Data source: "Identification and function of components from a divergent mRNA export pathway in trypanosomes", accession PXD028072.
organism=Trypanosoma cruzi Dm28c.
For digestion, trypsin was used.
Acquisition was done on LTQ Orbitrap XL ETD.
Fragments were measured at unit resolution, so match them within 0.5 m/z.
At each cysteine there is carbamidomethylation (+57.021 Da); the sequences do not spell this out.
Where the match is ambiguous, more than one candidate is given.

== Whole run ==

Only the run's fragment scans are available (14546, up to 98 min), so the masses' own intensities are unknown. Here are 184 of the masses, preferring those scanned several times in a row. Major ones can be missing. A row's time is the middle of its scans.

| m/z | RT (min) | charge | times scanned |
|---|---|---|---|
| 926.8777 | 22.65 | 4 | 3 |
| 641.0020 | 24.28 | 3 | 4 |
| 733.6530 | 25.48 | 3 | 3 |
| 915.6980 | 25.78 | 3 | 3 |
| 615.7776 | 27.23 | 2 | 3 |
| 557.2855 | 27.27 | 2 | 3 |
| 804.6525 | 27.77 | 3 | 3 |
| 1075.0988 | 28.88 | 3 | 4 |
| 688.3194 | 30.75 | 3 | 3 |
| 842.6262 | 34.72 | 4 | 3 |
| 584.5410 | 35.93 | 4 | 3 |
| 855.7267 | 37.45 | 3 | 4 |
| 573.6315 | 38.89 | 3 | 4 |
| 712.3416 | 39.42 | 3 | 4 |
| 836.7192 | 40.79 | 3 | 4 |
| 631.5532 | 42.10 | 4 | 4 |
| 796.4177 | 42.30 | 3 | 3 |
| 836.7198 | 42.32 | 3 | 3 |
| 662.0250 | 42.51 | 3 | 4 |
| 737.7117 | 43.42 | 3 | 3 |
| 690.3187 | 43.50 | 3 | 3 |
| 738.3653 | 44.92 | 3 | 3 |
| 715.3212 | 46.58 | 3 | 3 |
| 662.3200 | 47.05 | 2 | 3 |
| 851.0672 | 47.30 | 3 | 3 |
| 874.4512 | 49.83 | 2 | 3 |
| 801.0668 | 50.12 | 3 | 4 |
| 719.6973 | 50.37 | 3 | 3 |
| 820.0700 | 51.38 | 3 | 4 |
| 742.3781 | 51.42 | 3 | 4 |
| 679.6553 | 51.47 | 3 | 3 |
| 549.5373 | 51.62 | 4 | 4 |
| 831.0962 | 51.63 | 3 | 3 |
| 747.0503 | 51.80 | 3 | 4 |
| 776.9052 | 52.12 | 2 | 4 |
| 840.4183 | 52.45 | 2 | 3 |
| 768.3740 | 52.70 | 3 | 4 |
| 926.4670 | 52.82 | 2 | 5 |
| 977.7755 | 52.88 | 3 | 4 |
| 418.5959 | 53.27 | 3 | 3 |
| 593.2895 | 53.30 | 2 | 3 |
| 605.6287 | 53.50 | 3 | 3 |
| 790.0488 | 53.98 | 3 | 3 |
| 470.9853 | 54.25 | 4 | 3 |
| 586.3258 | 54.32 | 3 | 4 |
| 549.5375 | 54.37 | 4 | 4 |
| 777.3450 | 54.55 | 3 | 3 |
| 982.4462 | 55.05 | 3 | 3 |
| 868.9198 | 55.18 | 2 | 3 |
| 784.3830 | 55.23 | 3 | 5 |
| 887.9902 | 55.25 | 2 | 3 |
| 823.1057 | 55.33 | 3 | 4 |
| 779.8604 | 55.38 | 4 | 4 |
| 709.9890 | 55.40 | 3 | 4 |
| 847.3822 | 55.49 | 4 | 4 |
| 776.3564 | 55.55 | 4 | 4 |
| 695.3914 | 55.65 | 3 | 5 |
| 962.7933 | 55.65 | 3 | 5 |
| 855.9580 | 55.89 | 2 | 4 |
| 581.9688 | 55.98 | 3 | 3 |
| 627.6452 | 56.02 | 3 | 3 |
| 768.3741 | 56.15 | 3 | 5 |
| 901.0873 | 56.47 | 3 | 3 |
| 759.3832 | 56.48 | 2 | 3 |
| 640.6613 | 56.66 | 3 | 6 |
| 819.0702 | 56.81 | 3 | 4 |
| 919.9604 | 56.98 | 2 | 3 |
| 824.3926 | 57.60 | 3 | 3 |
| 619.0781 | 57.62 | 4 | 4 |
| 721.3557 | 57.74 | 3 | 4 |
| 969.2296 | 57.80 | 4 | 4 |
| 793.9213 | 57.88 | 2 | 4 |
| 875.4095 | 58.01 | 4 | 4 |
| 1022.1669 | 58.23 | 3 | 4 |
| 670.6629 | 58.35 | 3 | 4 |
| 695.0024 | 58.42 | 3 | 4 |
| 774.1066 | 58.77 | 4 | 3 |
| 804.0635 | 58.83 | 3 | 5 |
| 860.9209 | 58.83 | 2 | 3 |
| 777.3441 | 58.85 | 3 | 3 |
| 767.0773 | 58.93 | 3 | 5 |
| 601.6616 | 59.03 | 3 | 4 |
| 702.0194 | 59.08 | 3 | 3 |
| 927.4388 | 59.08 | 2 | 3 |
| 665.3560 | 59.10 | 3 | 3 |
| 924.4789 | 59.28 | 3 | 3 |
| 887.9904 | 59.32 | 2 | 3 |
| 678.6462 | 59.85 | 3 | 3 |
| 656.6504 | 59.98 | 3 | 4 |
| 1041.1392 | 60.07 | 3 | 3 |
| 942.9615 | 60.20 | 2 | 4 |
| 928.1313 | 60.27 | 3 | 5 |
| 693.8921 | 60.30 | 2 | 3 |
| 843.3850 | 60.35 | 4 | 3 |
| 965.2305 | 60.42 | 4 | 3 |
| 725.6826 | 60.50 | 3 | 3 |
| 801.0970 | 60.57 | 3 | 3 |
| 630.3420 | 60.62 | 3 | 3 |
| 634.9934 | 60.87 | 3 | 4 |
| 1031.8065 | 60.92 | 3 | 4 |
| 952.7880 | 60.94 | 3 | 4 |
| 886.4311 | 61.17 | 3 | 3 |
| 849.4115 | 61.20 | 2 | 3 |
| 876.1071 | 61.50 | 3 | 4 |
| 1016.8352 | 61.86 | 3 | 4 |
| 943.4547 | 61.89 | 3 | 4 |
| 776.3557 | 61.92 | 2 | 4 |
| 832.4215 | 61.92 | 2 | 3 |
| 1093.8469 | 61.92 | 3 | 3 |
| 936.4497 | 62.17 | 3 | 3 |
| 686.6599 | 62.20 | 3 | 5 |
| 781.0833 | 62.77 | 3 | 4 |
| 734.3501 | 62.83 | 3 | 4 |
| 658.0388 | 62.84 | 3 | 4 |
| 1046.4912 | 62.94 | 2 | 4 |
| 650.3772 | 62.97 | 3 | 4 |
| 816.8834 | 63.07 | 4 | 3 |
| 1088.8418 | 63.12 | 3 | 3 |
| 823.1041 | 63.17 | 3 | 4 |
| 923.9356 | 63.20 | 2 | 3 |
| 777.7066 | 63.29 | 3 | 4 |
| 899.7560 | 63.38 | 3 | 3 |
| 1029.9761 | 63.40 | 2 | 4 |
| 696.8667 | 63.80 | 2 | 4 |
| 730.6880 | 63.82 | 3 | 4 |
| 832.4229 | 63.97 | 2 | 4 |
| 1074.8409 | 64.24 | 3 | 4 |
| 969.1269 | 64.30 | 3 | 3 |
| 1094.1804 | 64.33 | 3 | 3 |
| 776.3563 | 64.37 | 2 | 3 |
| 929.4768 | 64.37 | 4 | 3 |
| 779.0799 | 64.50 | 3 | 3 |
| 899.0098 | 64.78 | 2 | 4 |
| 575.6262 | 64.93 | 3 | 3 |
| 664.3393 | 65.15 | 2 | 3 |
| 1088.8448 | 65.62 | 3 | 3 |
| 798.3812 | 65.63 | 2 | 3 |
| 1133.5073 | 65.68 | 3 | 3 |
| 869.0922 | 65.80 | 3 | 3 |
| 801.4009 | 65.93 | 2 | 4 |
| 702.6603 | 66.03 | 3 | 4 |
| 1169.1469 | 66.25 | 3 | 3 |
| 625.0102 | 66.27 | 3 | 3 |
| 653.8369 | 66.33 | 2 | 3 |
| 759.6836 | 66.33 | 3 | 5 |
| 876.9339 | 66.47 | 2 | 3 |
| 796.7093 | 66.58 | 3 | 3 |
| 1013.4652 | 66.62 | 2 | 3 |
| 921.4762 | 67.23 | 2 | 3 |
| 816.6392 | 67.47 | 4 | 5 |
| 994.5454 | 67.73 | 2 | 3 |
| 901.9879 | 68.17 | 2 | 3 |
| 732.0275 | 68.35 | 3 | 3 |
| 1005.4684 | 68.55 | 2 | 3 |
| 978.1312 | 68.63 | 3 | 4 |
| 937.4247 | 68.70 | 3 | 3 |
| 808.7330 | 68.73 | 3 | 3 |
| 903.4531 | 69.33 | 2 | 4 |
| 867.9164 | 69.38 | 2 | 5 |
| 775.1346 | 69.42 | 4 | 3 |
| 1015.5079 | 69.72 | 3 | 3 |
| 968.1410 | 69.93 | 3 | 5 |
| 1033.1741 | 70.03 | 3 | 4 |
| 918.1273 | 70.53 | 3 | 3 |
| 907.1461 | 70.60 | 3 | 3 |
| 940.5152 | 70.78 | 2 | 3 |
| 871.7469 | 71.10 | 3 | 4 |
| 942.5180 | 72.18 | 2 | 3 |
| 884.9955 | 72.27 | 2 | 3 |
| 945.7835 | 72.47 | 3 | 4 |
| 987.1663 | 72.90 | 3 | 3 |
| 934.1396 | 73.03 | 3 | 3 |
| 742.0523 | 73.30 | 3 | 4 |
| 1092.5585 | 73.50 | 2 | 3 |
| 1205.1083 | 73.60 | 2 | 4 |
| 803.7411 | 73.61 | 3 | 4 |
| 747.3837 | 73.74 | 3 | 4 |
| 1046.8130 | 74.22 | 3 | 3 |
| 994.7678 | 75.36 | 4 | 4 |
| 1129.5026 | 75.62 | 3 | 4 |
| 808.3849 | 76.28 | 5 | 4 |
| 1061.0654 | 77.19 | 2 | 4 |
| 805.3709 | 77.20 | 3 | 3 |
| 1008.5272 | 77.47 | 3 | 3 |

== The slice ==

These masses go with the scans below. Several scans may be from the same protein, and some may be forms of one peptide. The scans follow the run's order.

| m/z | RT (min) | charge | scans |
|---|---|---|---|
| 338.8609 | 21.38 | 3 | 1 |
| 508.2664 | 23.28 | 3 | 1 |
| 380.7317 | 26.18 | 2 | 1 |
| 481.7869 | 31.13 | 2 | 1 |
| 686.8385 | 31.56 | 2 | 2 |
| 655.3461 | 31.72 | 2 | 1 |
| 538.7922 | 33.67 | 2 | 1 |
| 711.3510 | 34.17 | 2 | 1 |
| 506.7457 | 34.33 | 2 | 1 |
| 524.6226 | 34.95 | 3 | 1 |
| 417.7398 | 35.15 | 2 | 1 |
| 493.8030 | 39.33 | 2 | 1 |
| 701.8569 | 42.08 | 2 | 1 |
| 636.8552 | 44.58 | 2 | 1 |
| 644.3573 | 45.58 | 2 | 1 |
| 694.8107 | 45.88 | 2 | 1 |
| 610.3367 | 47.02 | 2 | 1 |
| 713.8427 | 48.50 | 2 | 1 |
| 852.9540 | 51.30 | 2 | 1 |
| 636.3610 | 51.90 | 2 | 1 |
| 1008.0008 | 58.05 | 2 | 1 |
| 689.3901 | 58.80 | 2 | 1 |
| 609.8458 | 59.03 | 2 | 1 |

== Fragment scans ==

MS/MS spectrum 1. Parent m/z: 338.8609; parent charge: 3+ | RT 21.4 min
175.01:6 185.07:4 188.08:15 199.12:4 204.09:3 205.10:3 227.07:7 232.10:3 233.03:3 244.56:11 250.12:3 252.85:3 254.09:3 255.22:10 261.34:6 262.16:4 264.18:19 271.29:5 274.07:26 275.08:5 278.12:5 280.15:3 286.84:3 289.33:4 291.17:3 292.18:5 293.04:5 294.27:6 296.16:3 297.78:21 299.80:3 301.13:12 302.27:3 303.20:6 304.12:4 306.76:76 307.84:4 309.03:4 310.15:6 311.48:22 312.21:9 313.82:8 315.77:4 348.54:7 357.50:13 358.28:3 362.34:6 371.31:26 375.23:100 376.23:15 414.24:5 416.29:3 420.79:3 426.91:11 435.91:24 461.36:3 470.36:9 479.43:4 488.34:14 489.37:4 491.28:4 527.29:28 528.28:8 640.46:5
Explained peaks: 175.01 (y1) | 274.07 (y2) | 375.23 (y3) | 188.08 (y3++) | 488.34 (y4) | 244.56 (y4++) | 435.91 (y7++) | 301.13 (b3) | 527.29 (b5) | 264.18 (b5++) | 371.31 (b7++) | 426.91 (y7-H2O++) | 255.22 (b5-H2O++) | 470.36 (y8-H2O++ or y4-H2O) | 376.23 (y3 M+1) | 489.37 (y4 M+1) | 528.28 (b5 M+1)
Leading candidate: GSRPEITVR (prob. 99%)
Source protein: Ribosomal protein S19 (TCDM_13966, V5DM12)

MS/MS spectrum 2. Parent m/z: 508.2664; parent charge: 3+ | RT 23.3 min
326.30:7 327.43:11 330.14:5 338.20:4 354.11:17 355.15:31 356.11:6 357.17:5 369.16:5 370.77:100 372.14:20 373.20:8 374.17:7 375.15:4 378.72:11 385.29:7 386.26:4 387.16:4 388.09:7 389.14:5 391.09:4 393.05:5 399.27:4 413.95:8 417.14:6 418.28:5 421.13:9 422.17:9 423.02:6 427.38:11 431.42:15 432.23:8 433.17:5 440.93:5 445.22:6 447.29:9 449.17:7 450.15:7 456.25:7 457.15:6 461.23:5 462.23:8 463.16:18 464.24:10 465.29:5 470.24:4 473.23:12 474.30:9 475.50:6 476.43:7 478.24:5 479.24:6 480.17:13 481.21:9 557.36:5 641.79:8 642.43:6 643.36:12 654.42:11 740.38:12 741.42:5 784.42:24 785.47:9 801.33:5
Explained peaks: 385.29 (y3) | 557.36 (y5) | 654.42 (y6) | 369.16 (b3) | 370.77 (b6++)
Leading candidate: [Gln->pyro-Glu]-QQEDKEKPTAPLR (prob. 95%)
Source protein: Uncharacterized protein (TCDM_00470, V5BWW0)

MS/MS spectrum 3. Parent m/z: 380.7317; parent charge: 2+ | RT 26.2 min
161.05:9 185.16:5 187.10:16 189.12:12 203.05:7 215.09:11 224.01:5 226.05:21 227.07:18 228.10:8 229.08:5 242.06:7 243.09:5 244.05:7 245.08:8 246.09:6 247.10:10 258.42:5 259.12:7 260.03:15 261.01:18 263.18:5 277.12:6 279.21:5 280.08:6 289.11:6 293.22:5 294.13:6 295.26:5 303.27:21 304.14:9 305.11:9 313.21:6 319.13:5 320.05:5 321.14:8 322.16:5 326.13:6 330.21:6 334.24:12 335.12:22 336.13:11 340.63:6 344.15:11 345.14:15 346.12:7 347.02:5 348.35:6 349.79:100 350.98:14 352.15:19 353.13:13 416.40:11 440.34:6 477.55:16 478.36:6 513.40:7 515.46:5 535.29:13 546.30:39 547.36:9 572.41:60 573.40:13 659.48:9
Explained peaks: 303.27 (y3) | 416.40 (y4) | 572.41 (y6) | 659.48 (y7) | 189.12 (b2) | 345.14 (b4) | 440.34 (b5-H2O) | 161.05 (a2) | 573.40 (y6 M+1)
Leading candidate: TSGVLGVK (prob. 99%)
Source protein: Ribosomal protein L15 (C4B63_233g19, A0A2V2UK10)

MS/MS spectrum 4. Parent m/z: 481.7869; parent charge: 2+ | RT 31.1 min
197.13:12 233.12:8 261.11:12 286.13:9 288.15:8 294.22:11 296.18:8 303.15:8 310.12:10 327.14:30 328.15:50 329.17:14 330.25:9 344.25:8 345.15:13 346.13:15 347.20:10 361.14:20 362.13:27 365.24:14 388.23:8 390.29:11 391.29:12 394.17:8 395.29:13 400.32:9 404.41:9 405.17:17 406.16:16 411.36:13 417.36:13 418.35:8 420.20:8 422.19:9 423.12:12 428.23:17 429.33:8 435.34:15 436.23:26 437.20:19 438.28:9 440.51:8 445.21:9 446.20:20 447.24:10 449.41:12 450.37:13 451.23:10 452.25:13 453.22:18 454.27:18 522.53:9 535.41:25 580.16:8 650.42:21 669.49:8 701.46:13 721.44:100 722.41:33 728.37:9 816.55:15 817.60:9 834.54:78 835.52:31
Explained peaks: 294.22 (y2) | 365.24 (y3) | 535.41 (y5) | 650.42 (y6) | 721.44 (y7) | 834.54 (y8) | 428.23 (b4) | 669.49 (b7) | 816.55 (b8) | 296.18 (b3-NH3) | 722.41 (y7 M+1) | 817.60 (b8 M+1) | 835.52 (y8 M+1)
Leading candidate: KLADAVAFK (prob. 99%)
Source protein: Ribosomal protein S19 (TCDM_13966, V5DM12)

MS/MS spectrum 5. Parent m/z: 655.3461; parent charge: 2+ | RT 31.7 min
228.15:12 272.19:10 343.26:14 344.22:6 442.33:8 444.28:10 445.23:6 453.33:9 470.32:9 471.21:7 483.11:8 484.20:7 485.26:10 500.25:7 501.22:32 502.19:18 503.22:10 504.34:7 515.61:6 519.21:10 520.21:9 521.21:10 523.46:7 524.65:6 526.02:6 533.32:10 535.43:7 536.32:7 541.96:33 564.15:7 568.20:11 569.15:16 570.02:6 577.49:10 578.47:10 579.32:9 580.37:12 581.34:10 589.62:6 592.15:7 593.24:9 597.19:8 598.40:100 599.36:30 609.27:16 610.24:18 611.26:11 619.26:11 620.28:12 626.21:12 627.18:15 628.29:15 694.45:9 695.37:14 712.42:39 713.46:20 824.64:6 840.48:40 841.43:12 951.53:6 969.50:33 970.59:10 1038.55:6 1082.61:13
Explained peaks: 568.20 (y5) | 712.42 (y7) | 444.28 (b4) | 501.22 (b5) | 598.40 (b6) | 453.33 (y4-H2O) | 694.45 (y7-H2O) | 695.37 (y7-NH3) | 483.11 (b5-H2O) | 580.37 (b6-H2O) | 1038.55 (a11) | 599.36 (b6 M+1) | 713.46 (y7 M+1)
Leading candidate: SREAGPSGPNIPK (prob. 75%)
Source protein: Putative mucin TcMUCII (C3747_31g231, A0A2V2X310), if the peptide is right

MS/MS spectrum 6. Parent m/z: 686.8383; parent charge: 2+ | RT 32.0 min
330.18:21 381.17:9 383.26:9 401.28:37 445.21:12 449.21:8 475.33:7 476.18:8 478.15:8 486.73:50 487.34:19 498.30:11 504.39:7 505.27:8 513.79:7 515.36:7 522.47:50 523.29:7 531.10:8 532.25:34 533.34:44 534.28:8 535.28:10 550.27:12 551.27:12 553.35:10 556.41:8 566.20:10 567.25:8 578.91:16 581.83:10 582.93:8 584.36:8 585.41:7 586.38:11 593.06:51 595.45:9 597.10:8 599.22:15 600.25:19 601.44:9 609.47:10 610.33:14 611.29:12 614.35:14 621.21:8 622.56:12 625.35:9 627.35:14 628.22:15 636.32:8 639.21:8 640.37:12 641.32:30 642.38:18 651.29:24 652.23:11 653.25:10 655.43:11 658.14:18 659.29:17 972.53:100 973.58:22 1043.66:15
Explained peaks: 504.39 (y4) | 972.53 (y8) | 486.73 (y8++) | 1043.66 (y9) | 522.47 (y9++) | 578.91 (y10++) | 636.32 (y11++) | 330.18 (b3) | 401.28 (b4) | 498.30 (b5) | 627.35 (b6) | 487.34 (y4-NH3) | 383.26 (b4-H2O) | 973.58 (y8 M+1)
Leading candidate: TDIAPEQNESLR (prob. 99%)
Source protein: Malic enzyme (TCDM_00812, V5BAP6)

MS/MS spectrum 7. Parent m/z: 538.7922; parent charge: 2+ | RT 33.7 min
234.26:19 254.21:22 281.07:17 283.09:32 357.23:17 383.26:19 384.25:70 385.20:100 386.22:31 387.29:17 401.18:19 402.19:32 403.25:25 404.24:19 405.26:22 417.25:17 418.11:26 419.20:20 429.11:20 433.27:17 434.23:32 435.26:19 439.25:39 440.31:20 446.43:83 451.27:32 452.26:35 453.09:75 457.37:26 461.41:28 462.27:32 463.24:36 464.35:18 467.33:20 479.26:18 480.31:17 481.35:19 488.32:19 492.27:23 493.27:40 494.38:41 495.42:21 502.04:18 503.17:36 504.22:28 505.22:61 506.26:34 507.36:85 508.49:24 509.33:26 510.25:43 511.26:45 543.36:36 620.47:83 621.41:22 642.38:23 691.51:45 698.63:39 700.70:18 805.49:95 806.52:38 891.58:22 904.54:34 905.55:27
Explained peaks: 234.26 (y2) | 507.36 (y4) | 620.47 (y5) | 691.51 (y6) | 805.49 (y7) | 904.54 (y8) | 453.09 (y8++) | 457.37 (b5) | 254.21 (b3-H2O) | 508.49 (y4 M+1) | 621.41 (y5 M+1) | 806.52 (y7 M+1)
Leading candidate: ATVNAICISK (prob. 99%)
Source protein: Cilia- and flagella-associated protein 52 (TCDM_07459, V5BIZ5)

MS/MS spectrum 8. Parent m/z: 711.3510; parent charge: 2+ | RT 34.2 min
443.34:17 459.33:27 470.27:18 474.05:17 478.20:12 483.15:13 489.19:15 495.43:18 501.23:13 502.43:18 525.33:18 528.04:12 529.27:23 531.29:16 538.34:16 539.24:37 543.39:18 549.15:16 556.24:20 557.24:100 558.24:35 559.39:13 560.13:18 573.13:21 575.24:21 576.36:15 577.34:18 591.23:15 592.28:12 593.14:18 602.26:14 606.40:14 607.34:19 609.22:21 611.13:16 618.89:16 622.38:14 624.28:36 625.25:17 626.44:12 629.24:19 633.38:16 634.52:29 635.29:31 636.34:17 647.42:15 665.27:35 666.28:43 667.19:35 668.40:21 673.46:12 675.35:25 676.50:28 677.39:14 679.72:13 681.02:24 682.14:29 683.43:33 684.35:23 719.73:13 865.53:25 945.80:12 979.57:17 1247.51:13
Explained peaks: 459.33 (y4) | 606.40 (y5) | 865.53 (y7) | 979.57 (y8) | 443.34 (b5) | 557.24 (b6) | 1247.51 (b12) | 539.24 (b6-H2O) | 558.24 (b6 M+1)
Leading candidate: VANSANCVFVANR (prob. 98%)
Source protein: Ribonuclease mar1 (TCDM_09331, V5AQ92)

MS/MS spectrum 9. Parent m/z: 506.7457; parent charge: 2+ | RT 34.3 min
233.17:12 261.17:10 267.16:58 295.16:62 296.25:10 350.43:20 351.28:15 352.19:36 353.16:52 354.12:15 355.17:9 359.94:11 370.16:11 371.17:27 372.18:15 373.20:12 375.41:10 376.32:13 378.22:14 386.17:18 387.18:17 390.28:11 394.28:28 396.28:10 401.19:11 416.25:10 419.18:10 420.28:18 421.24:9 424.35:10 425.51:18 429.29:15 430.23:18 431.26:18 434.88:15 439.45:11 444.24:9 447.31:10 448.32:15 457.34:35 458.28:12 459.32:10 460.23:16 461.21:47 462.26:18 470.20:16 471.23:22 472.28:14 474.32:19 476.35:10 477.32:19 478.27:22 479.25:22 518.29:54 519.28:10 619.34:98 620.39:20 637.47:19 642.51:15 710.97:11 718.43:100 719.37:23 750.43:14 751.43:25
Explained peaks: 461.21 (y4) | 518.29 (y5) | 619.34 (y6) | 718.43 (y7) | 295.16 (b2) | 394.28 (b3) | 444.24 (y4-NH3) | 376.32 (b3-H2O) | 477.32 (b4-H2O) | 267.16 (a2) | 462.26 (y4 M+1) | 519.28 (y5 M+1) | 620.39 (y6 M+1) | 719.37 (y7 M+1)
Leading candidate: FFVTGGNDR (prob. 99%)
Source protein: Cilia- and flagella-associated protein 52 (TCDM_07459, V5BIZ5)

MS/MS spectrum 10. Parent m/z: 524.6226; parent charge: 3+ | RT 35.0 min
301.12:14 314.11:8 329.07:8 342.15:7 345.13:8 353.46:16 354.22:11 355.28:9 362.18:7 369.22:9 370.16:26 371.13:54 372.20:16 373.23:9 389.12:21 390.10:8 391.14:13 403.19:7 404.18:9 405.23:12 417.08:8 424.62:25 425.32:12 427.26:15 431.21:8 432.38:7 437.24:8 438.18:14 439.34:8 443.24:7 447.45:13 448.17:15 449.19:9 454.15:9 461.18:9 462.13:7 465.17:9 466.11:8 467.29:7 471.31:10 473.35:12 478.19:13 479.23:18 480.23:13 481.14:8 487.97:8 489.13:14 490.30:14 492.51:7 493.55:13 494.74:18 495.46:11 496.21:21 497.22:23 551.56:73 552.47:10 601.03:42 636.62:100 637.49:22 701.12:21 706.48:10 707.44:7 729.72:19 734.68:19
Explained peaks: 494.74 (y8++) | 601.03 (y10++) | 636.62 (y11++) | 701.12 (y12++) | 301.12 (b3) | 371.13 (b7++) | 443.24 (a5) | 471.31 (y4 or b5) | 551.56 (y9++ or b10++)
Leading candidate: NGEAVIRPYTPINK (prob. 99%)
Source protein: NADH-cytochrome b5 reductase (TCDM_02568, V5BVT5)

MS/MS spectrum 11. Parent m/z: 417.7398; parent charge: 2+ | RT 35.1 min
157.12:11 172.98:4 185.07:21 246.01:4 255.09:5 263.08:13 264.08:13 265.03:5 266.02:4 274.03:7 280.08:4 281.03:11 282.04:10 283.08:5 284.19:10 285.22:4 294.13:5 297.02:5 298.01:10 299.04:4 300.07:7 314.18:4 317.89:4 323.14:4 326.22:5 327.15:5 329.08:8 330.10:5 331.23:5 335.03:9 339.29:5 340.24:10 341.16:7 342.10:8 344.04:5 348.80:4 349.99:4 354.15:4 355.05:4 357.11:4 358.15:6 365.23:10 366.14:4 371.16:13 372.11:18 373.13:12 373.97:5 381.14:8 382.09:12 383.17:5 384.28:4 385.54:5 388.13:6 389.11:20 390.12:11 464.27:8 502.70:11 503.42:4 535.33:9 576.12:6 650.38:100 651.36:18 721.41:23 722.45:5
Compared with scan 4, this peptide measures about 128.09 Da lighter. The peaks in common include that scan's y2, y3, y5, y6 and y7. Shifted by that mass: scan 4's b4 to 300.07 (b3 here).
Explained peaks: 294.13 (y2) | 365.23 (y3) | 464.27 (y4) | 535.33 (y5) | 650.38 (y6) | 721.41 (y7) | 185.07 (b2) | 300.07 (b3) | 371.16 (b4) | 157.12 (a2) | 651.36 (y6 M+1) | 722.45 (y7 M+1)
Leading candidate: LADAVAFK (prob. 99%)
Source protein: Ribosomal protein S19 (TCDM_13966, V5DM12)

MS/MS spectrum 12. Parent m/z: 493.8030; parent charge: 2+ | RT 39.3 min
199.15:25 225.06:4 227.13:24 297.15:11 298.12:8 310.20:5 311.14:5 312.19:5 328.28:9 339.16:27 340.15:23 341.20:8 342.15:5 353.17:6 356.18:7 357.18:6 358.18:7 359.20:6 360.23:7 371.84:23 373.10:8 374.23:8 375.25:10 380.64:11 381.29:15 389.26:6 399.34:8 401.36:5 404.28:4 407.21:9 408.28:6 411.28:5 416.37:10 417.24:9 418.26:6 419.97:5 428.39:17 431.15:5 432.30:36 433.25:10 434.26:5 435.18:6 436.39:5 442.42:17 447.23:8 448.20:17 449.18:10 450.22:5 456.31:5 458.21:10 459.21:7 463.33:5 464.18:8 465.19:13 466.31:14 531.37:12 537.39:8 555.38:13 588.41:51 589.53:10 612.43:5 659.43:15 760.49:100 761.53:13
Explained peaks: 375.25 (y3) | 432.30 (y4) | 531.37 (y5) | 588.41 (y6) | 659.43 (y7) | 760.49 (y8) | 227.13 (b2) | 328.28 (b3) | 399.34 (b4) | 456.31 (b5) | 555.38 (b6) | 612.43 (b7) | 310.20 (b3-H2O) | 381.29 (b4-H2O) | 537.39 (b6-H2O) | 199.15 (a2) | 433.25 (y4 M+1) | 589.53 (y6 M+1) | 761.53 (y8 M+1)
Leading candidate: LITAGVGSLR (prob. 99%)
Source protein: Cilia- and flagella-associated protein 52 (TCDM_07459, V5BIZ5)

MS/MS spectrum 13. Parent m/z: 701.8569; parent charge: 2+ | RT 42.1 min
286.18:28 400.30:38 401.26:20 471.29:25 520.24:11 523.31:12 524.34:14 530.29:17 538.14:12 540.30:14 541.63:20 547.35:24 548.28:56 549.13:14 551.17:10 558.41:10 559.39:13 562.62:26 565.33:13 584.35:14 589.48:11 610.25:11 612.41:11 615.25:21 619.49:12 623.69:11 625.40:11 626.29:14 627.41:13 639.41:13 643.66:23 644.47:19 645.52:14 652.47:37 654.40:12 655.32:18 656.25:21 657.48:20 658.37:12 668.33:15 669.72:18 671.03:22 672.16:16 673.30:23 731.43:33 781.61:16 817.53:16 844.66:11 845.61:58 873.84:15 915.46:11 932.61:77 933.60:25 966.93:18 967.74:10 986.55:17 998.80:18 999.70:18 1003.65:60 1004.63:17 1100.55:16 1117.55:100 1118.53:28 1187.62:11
Explained peaks: 731.43 (y6) | 845.61 (y7) | 932.61 (y8) | 1003.65 (y9) | 1117.55 (y10) | 559.39 (y10++) | 652.47 (y11++) | 286.18 (b2) | 400.30 (b3) | 471.29 (b4) | 558.41 (b5) | 986.55 (y9-NH3) | 540.30 (b5-H2O) | 654.40 (b6-H2O) | 655.32 (b6-NH3) | 530.29 (y4 or a5) | 933.60 (y8 M+1) | 1004.63 (y9 M+1) | 1118.53 (y10 M+1)
Leading candidate: VWNASNSNELLR (prob. 99%)
Source protein: Cilia- and flagella-associated protein 52 (TCDM_07459, V5BIZ5)

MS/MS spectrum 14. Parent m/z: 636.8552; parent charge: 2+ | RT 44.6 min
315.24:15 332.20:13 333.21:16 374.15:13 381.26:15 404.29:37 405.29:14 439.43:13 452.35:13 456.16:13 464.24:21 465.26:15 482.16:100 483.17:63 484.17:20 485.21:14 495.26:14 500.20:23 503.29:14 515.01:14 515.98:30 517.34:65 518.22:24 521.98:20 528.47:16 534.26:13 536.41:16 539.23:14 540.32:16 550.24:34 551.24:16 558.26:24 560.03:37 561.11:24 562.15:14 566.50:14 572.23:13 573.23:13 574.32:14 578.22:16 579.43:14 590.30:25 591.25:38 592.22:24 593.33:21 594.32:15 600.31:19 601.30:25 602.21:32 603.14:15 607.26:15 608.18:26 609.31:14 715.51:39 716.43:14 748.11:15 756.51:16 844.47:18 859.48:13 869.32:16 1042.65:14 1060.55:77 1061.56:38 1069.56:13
Explained peaks: 333.21 (y3) | 404.29 (y4) | 517.34 (y5) | 715.51 (y7) | 844.47 (y8) | 1060.55 (y10) | 558.26 (b5) | 756.51 (b7) | 1069.56 (b10) | 315.24 (y3-H2O) | 540.32 (b5-H2O) | 405.29 (y4 M+1) | 518.22 (y5 M+1) | 716.43 (y7 M+1) | 1061.56 (y10 M+1)
Leading candidate: LVDTEVVLAEGK (prob. 99%)
Source protein: Malic enzyme (TCDM_00812, V5BAP6)

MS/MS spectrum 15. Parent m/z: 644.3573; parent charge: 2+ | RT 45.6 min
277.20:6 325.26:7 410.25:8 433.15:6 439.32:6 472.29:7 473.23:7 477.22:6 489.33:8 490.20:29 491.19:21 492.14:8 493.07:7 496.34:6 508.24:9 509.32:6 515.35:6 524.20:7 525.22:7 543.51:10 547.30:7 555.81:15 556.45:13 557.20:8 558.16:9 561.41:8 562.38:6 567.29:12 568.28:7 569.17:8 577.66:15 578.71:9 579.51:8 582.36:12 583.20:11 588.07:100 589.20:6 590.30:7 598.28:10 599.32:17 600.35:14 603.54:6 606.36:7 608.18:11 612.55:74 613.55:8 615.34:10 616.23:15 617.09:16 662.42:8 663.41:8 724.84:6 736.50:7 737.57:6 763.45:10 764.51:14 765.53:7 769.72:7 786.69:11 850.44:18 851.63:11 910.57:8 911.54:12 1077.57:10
Explained peaks: 736.50 (y6) | 850.44 (y7) | 1077.57 (y10) | 588.07 (y11++) | 325.26 (b4) | 410.25 (a5) | 851.63 (y7 M+1)
Leading candidate: LPGGINSM[Oxidation]ILTR (prob. 98%)
Source protein: Cilia- and flagella-associated protein 52 (TCDM_07459, V5BIZ5)

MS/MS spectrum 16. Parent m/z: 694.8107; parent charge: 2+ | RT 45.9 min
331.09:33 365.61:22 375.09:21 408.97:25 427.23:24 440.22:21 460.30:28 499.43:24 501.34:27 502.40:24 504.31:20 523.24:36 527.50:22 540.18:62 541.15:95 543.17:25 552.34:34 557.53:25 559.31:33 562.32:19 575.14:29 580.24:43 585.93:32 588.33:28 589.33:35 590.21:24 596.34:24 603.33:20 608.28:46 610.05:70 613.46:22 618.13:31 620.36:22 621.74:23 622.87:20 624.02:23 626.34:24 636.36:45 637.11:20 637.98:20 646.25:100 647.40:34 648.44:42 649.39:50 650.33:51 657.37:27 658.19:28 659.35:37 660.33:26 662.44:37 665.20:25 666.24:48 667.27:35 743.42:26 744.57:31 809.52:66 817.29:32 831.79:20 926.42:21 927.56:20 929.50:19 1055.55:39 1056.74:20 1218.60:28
Explained peaks: 331.09 (y3) | 460.30 (y4) | 589.33 (y5) | 646.25 (y6) | 809.52 (y7) | 1055.55 (y9) | 1218.60 (y10) | 610.05 (y10++) | 666.24 (y11++) | 580.24 (b5) | 743.42 (b6) | 929.50 (b8) | 562.32 (b5-H2O) | 647.40 (y6 M+1) | 1056.74 (y9 M+1)
Leading candidate: GIYDMYGEEGVR (prob. 99%)
Source protein: Heat shock protein-like protein (TCDM_10924, V5B662)

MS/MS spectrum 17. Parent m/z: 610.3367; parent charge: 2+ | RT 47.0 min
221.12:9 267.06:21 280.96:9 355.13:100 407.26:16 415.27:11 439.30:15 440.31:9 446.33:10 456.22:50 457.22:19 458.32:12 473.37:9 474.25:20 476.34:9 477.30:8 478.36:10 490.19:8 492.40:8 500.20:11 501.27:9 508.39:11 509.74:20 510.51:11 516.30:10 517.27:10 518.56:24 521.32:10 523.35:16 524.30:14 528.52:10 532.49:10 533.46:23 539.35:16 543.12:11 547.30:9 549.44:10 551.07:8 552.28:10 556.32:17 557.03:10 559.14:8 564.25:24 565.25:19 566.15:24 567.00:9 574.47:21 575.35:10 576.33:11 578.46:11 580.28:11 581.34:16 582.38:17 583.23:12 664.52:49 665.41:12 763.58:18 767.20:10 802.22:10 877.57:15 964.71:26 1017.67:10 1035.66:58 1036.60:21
Explained peaks: 407.26 (y3) | 478.36 (y4) | 549.44 (y5) | 664.52 (y6) | 763.58 (y7) | 877.57 (y8) | 964.71 (y9) | 1035.66 (y10) | 518.56 (y10++) | 556.32 (b6) | 539.35 (b6-NH3) | 439.30 (b5-H2O or y8++) | 665.41 (y6 M+1) | 1036.60 (y10 M+1)
Leading candidate: AIASNVDAAFLK (prob. 99%)
Source protein: 26S protease regulatory subunit (TCDM_00379, V5BSS5)

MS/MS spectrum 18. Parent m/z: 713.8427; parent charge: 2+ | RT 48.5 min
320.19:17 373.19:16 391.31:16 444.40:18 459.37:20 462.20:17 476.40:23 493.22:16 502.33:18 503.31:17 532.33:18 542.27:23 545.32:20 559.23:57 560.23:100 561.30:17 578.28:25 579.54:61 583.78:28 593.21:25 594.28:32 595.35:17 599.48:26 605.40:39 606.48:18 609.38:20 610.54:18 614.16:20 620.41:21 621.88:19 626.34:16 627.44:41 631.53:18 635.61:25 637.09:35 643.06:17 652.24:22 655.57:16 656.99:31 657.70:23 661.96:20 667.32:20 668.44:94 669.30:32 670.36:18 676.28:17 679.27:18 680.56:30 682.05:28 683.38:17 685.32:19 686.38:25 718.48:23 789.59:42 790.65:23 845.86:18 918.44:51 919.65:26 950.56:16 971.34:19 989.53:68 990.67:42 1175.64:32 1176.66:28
Explained peaks: 476.40 (y4) | 605.40 (y5) | 718.48 (y6) | 789.59 (y7) | 918.44 (y8) | 989.53 (y9) | 1175.64 (y11) | 637.09 (b6) | 950.56 (b9) | 320.19 (b3-H2O) | 606.48 (y5 M+1) | 790.65 (y7 M+1) | 990.67 (y9 M+1) | 1176.66 (y11 M+1)
Leading candidate: YSSVAEALEEAEK at M+1 (prob. 99%)
Source protein: Metaxin glutathione S-transferase domain-containing protein (TCDM_04207, V5BLW0)

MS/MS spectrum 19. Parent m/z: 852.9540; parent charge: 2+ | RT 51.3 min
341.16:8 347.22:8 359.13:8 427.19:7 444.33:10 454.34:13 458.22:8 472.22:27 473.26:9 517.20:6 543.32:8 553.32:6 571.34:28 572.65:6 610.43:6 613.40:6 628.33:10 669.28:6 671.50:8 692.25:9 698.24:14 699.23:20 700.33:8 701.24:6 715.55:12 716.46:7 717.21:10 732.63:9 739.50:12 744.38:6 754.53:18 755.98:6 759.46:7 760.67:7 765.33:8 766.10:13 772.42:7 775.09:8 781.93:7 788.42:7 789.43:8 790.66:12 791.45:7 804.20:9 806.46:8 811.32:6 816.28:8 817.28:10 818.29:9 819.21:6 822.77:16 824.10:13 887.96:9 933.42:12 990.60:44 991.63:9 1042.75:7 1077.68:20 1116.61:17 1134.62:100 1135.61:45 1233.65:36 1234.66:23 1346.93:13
Explained peaks: 347.22 (y3) | 789.43 (y7) | 933.42 (y9) | 990.60 (y10) | 1077.68 (y11) | 1134.62 (y12) | 1233.65 (y13) | 359.13 (b4) | 472.22 (b5) | 571.34 (b6) | 628.33 (b7) | 341.16 (b4-H2O) | 454.34 (b5-H2O) | 553.32 (b6-H2O) | 610.43 (b7-H2O) | 444.33 (a5) | 744.38 (a9) | 543.32 (a6 or y5-H2O) | 1116.61 (y12-H2O or a13) | 473.26 (b5 M+1) | 991.63 (y10 M+1) | 1135.61 (y12 M+1) | 1234.66 (y13 M+1)
Leading candidate: SGDVLVGSGSGEVTLLSK (prob. 90%)
Source protein: Cilia- and flagella-associated protein 52 (TCDM_07459, V5BIZ5)

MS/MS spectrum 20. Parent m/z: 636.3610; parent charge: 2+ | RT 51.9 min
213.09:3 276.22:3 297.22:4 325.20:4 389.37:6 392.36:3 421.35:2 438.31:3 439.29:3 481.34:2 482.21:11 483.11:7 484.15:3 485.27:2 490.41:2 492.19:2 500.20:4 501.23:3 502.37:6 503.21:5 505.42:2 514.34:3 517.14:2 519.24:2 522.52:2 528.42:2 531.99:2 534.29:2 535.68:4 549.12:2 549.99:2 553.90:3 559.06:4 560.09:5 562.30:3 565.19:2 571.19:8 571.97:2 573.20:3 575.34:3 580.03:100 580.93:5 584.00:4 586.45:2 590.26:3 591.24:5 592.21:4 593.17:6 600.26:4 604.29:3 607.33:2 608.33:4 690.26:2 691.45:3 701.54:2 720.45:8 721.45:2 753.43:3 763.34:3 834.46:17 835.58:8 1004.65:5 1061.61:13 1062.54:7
Compared with scan 15, the neutral mass is about 15.99 Da lighter. Shared peaks include that scan's b4. Shifted by that mass, divided by the ion's charge: that scan's y6 to 720.45, y7 to 834.46, y10 to 1061.61, y11++ to 580.03.
Explained peaks: 276.22 (y2) | 389.37 (y3) | 502.37 (y4) | 720.45 (y6) | 834.46 (y7) | 1004.65 (y9) | 1061.61 (y10) | 580.03 (y11++) | 325.20 (b4) | 438.31 (b5) | 534.29 (b6-H2O) | 753.43 (b8-NH3) | 297.22 (a4) | 721.45 (y6 M+1) | 835.58 (y7 M+1) | 1062.54 (y10 M+1)
Leading candidate: LPGGINSMILTR (prob. 99%)
Source protein: Cilia- and flagella-associated protein 52 (TCDM_07459, V5BIZ5)

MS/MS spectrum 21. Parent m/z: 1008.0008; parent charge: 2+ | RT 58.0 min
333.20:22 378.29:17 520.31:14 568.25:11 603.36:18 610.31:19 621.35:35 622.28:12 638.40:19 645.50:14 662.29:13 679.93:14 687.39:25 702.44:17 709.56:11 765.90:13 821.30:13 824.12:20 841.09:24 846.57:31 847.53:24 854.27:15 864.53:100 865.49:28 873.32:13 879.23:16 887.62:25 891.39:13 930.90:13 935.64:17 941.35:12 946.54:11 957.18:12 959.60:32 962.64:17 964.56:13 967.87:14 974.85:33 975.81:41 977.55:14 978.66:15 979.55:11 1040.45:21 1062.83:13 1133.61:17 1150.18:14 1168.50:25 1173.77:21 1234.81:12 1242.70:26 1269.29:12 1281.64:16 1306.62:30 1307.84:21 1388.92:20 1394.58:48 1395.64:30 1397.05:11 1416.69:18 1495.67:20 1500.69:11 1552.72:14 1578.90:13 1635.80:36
Explained peaks: 520.31 (y5) | 621.35 (y6) | 1306.62 (y12) | 1552.72 (y14) | 610.31 (b5) | 1040.45 (b9) | 1168.50 (b10) | 1281.64 (b11) | 1394.58 (b12) | 1495.67 (b13) | 603.36 (y6-H2O) | 1635.80 (b15-H2O) | 622.28 (y6 M+1) | 1395.64 (b12 M+1)
Leading candidate: AVEYFVDESQLLTTGTNK (prob. 99%)
Source protein: Cilia- and flagella-associated protein 52 (TCDM_07459, V5BIZ5)

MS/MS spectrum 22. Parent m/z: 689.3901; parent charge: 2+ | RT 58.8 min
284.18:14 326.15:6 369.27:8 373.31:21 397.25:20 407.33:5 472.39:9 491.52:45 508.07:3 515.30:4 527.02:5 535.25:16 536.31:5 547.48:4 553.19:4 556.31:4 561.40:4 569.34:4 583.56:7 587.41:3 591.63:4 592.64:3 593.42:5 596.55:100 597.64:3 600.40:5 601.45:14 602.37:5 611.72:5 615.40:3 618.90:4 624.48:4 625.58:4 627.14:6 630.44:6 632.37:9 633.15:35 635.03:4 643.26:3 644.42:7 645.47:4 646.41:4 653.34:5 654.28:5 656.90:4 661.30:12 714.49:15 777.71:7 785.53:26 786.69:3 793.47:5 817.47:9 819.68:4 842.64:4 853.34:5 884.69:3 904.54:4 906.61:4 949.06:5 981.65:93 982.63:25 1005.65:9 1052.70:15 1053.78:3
Explained peaks: 373.31 (y3) | 472.39 (y4) | 601.45 (y5) | 714.49 (y6) | 785.53 (y7) | 884.69 (y8) | 981.65 (y9) | 491.52 (y9++) | 596.55 (y11++) | 632.37 (y12++) | 284.18 (b3) | 397.25 (b4) | 593.42 (b6) | 906.61 (b9) | 1005.65 (b10) | 369.27 (a4) | 602.37 (y5 M+1) | 786.69 (y7 M+1) | 982.63 (y9 M+1)
Leading candidate: DAPLPVALEVPTR (prob. 99%)
Source protein: Metaxin glutathione S-transferase domain-containing protein (TCDM_04207, V5BLW0)

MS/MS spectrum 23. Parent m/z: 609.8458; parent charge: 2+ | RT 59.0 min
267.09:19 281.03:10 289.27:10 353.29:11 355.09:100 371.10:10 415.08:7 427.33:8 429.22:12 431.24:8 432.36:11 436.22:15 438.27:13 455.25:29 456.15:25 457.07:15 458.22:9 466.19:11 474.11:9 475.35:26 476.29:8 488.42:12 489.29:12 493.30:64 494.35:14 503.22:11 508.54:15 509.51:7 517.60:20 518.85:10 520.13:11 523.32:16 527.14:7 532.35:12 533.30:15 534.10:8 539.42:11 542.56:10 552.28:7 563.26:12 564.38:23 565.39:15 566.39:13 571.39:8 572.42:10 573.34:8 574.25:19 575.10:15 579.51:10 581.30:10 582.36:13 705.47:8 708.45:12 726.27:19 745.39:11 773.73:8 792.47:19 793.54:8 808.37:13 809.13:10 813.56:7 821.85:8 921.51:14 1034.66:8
Explained peaks: 289.27 (y3) | 436.22 (y4) | 493.30 (y5) | 705.47 (y7) | 353.29 (y7++) | 792.47 (y8) | 921.51 (y9) | 1034.66 (y10) | 427.33 (b4) | 708.45 (b7-H2O) | 494.35 (y5 M+1) | 793.54 (y8 M+1)
Leading candidate: LALESVIGFGGR (prob. 99%)
Source protein: Cilia- and flagella-associated protein 52 (TCDM_07459, V5BIZ5)

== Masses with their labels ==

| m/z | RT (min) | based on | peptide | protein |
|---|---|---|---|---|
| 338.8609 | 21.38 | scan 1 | GSRPEITVR | Ribosomal protein S19 (V5DM12) |
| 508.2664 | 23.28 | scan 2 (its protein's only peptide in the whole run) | [Gln->pyro-Glu]-QQEDKEKPTAPLR | Uncharacterized protein (V5BWW0) (rests on one peptide) |
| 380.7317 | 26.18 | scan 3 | TSGVLGVK | Ribosomal protein L15 (A0A2V2UK10) |
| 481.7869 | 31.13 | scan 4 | KLADAVAFK | Ribosomal protein S19 (V5DM12) |
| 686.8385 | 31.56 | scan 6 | TDIAPEQNESLR | Malic enzyme (V5BAP6) |
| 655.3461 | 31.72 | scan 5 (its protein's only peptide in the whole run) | SREAGPSGPNIPK (uncertain) | Putative mucin TcMUCII (A0A2V2X310), if the peptide is right (rests on one peptide) |
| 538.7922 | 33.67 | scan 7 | ATVNAICISK | Cilia- and flagella-associated protein 52 (V5BIZ5) |
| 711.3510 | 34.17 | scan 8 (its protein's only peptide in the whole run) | VANSANCVFVANR | Ribonuclease mar1 (V5AQ92) (rests on one peptide) |
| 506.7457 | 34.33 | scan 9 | FFVTGGNDR | Cilia- and flagella-associated protein 52 (V5BIZ5) |
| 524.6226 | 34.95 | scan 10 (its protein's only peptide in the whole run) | NGEAVIRPYTPINK | NADH-cytochrome b5 reductase (V5BVT5) (rests on one peptide) |
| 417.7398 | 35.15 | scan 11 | LADAVAFK | Ribosomal protein S19 (V5DM12) |
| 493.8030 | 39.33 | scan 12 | LITAGVGSLR | Cilia- and flagella-associated protein 52 (V5BIZ5) |
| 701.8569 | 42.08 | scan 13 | VWNASNSNELLR | Cilia- and flagella-associated protein 52 (V5BIZ5) |
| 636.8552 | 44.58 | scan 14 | LVDTEVVLAEGK | Malic enzyme (V5BAP6) |
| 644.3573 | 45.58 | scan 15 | LPGGINSM[Oxidation]ILTR | Cilia- and flagella-associated protein 52 (V5BIZ5) |
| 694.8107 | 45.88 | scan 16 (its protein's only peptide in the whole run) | GIYDMYGEEGVR | Heat shock protein-like protein (V5B662) (rests on one peptide) |
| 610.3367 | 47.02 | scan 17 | AIASNVDAAFLK | 26S protease regulatory subunit (V5BSS5) |
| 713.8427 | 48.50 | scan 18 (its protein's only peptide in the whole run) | YSSVAEALEEAEK at M+1 | Metaxin glutathione S-transferase domain-containing protein (V5BLW0) (rests on one peptide) |
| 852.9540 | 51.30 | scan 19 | SGDVLVGSGSGEVTLLSK | Cilia- and flagella-associated protein 52 (V5BIZ5) |
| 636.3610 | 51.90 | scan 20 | LPGGINSMILTR | Cilia- and flagella-associated protein 52 (V5BIZ5) |
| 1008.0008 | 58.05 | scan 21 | AVEYFVDESQLLTTGTNK | Cilia- and flagella-associated protein 52 (V5BIZ5) |
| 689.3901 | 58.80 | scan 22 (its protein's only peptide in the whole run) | DAPLPVALEVPTR | Metaxin glutathione S-transferase domain-containing protein (V5BLW0) (rests on one peptide) |
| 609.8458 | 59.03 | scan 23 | LALESVIGFGGR | Cilia- and flagella-associated protein 52 (V5BIZ5) |

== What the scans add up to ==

- Scans 1, 4 and 11: 3 peptides of Ribosomal protein S19 (TCDM_13966, V5DM12). These scans cover residues 103-111 and 146-154 of its 167 residues.
- Scans 6 and 14: 2 peptides of Malic enzyme (TCDM_00812, V5BAP6). These scans cover residues 280-291 and 416-427 of its 492 residues.
- Scans 7, 9, 12, 13, 15, 19, 20, 21 and 23: 8 peptides of Cilia- and flagella-associated protein 52 (TCDM_07459, V5BIZ5). These scans cover residues 12-23, 170-179, 246-275, 353-364, 468-477, 513-530 and 565-573 of its 630 residues.
- Scans 18 and 22: 2 peptides of Metaxin glutathione S-transferase domain-containing protein (TCDM_04207, V5BLW0). These scans cover residues 13-25 and 133-145 of its 315 residues.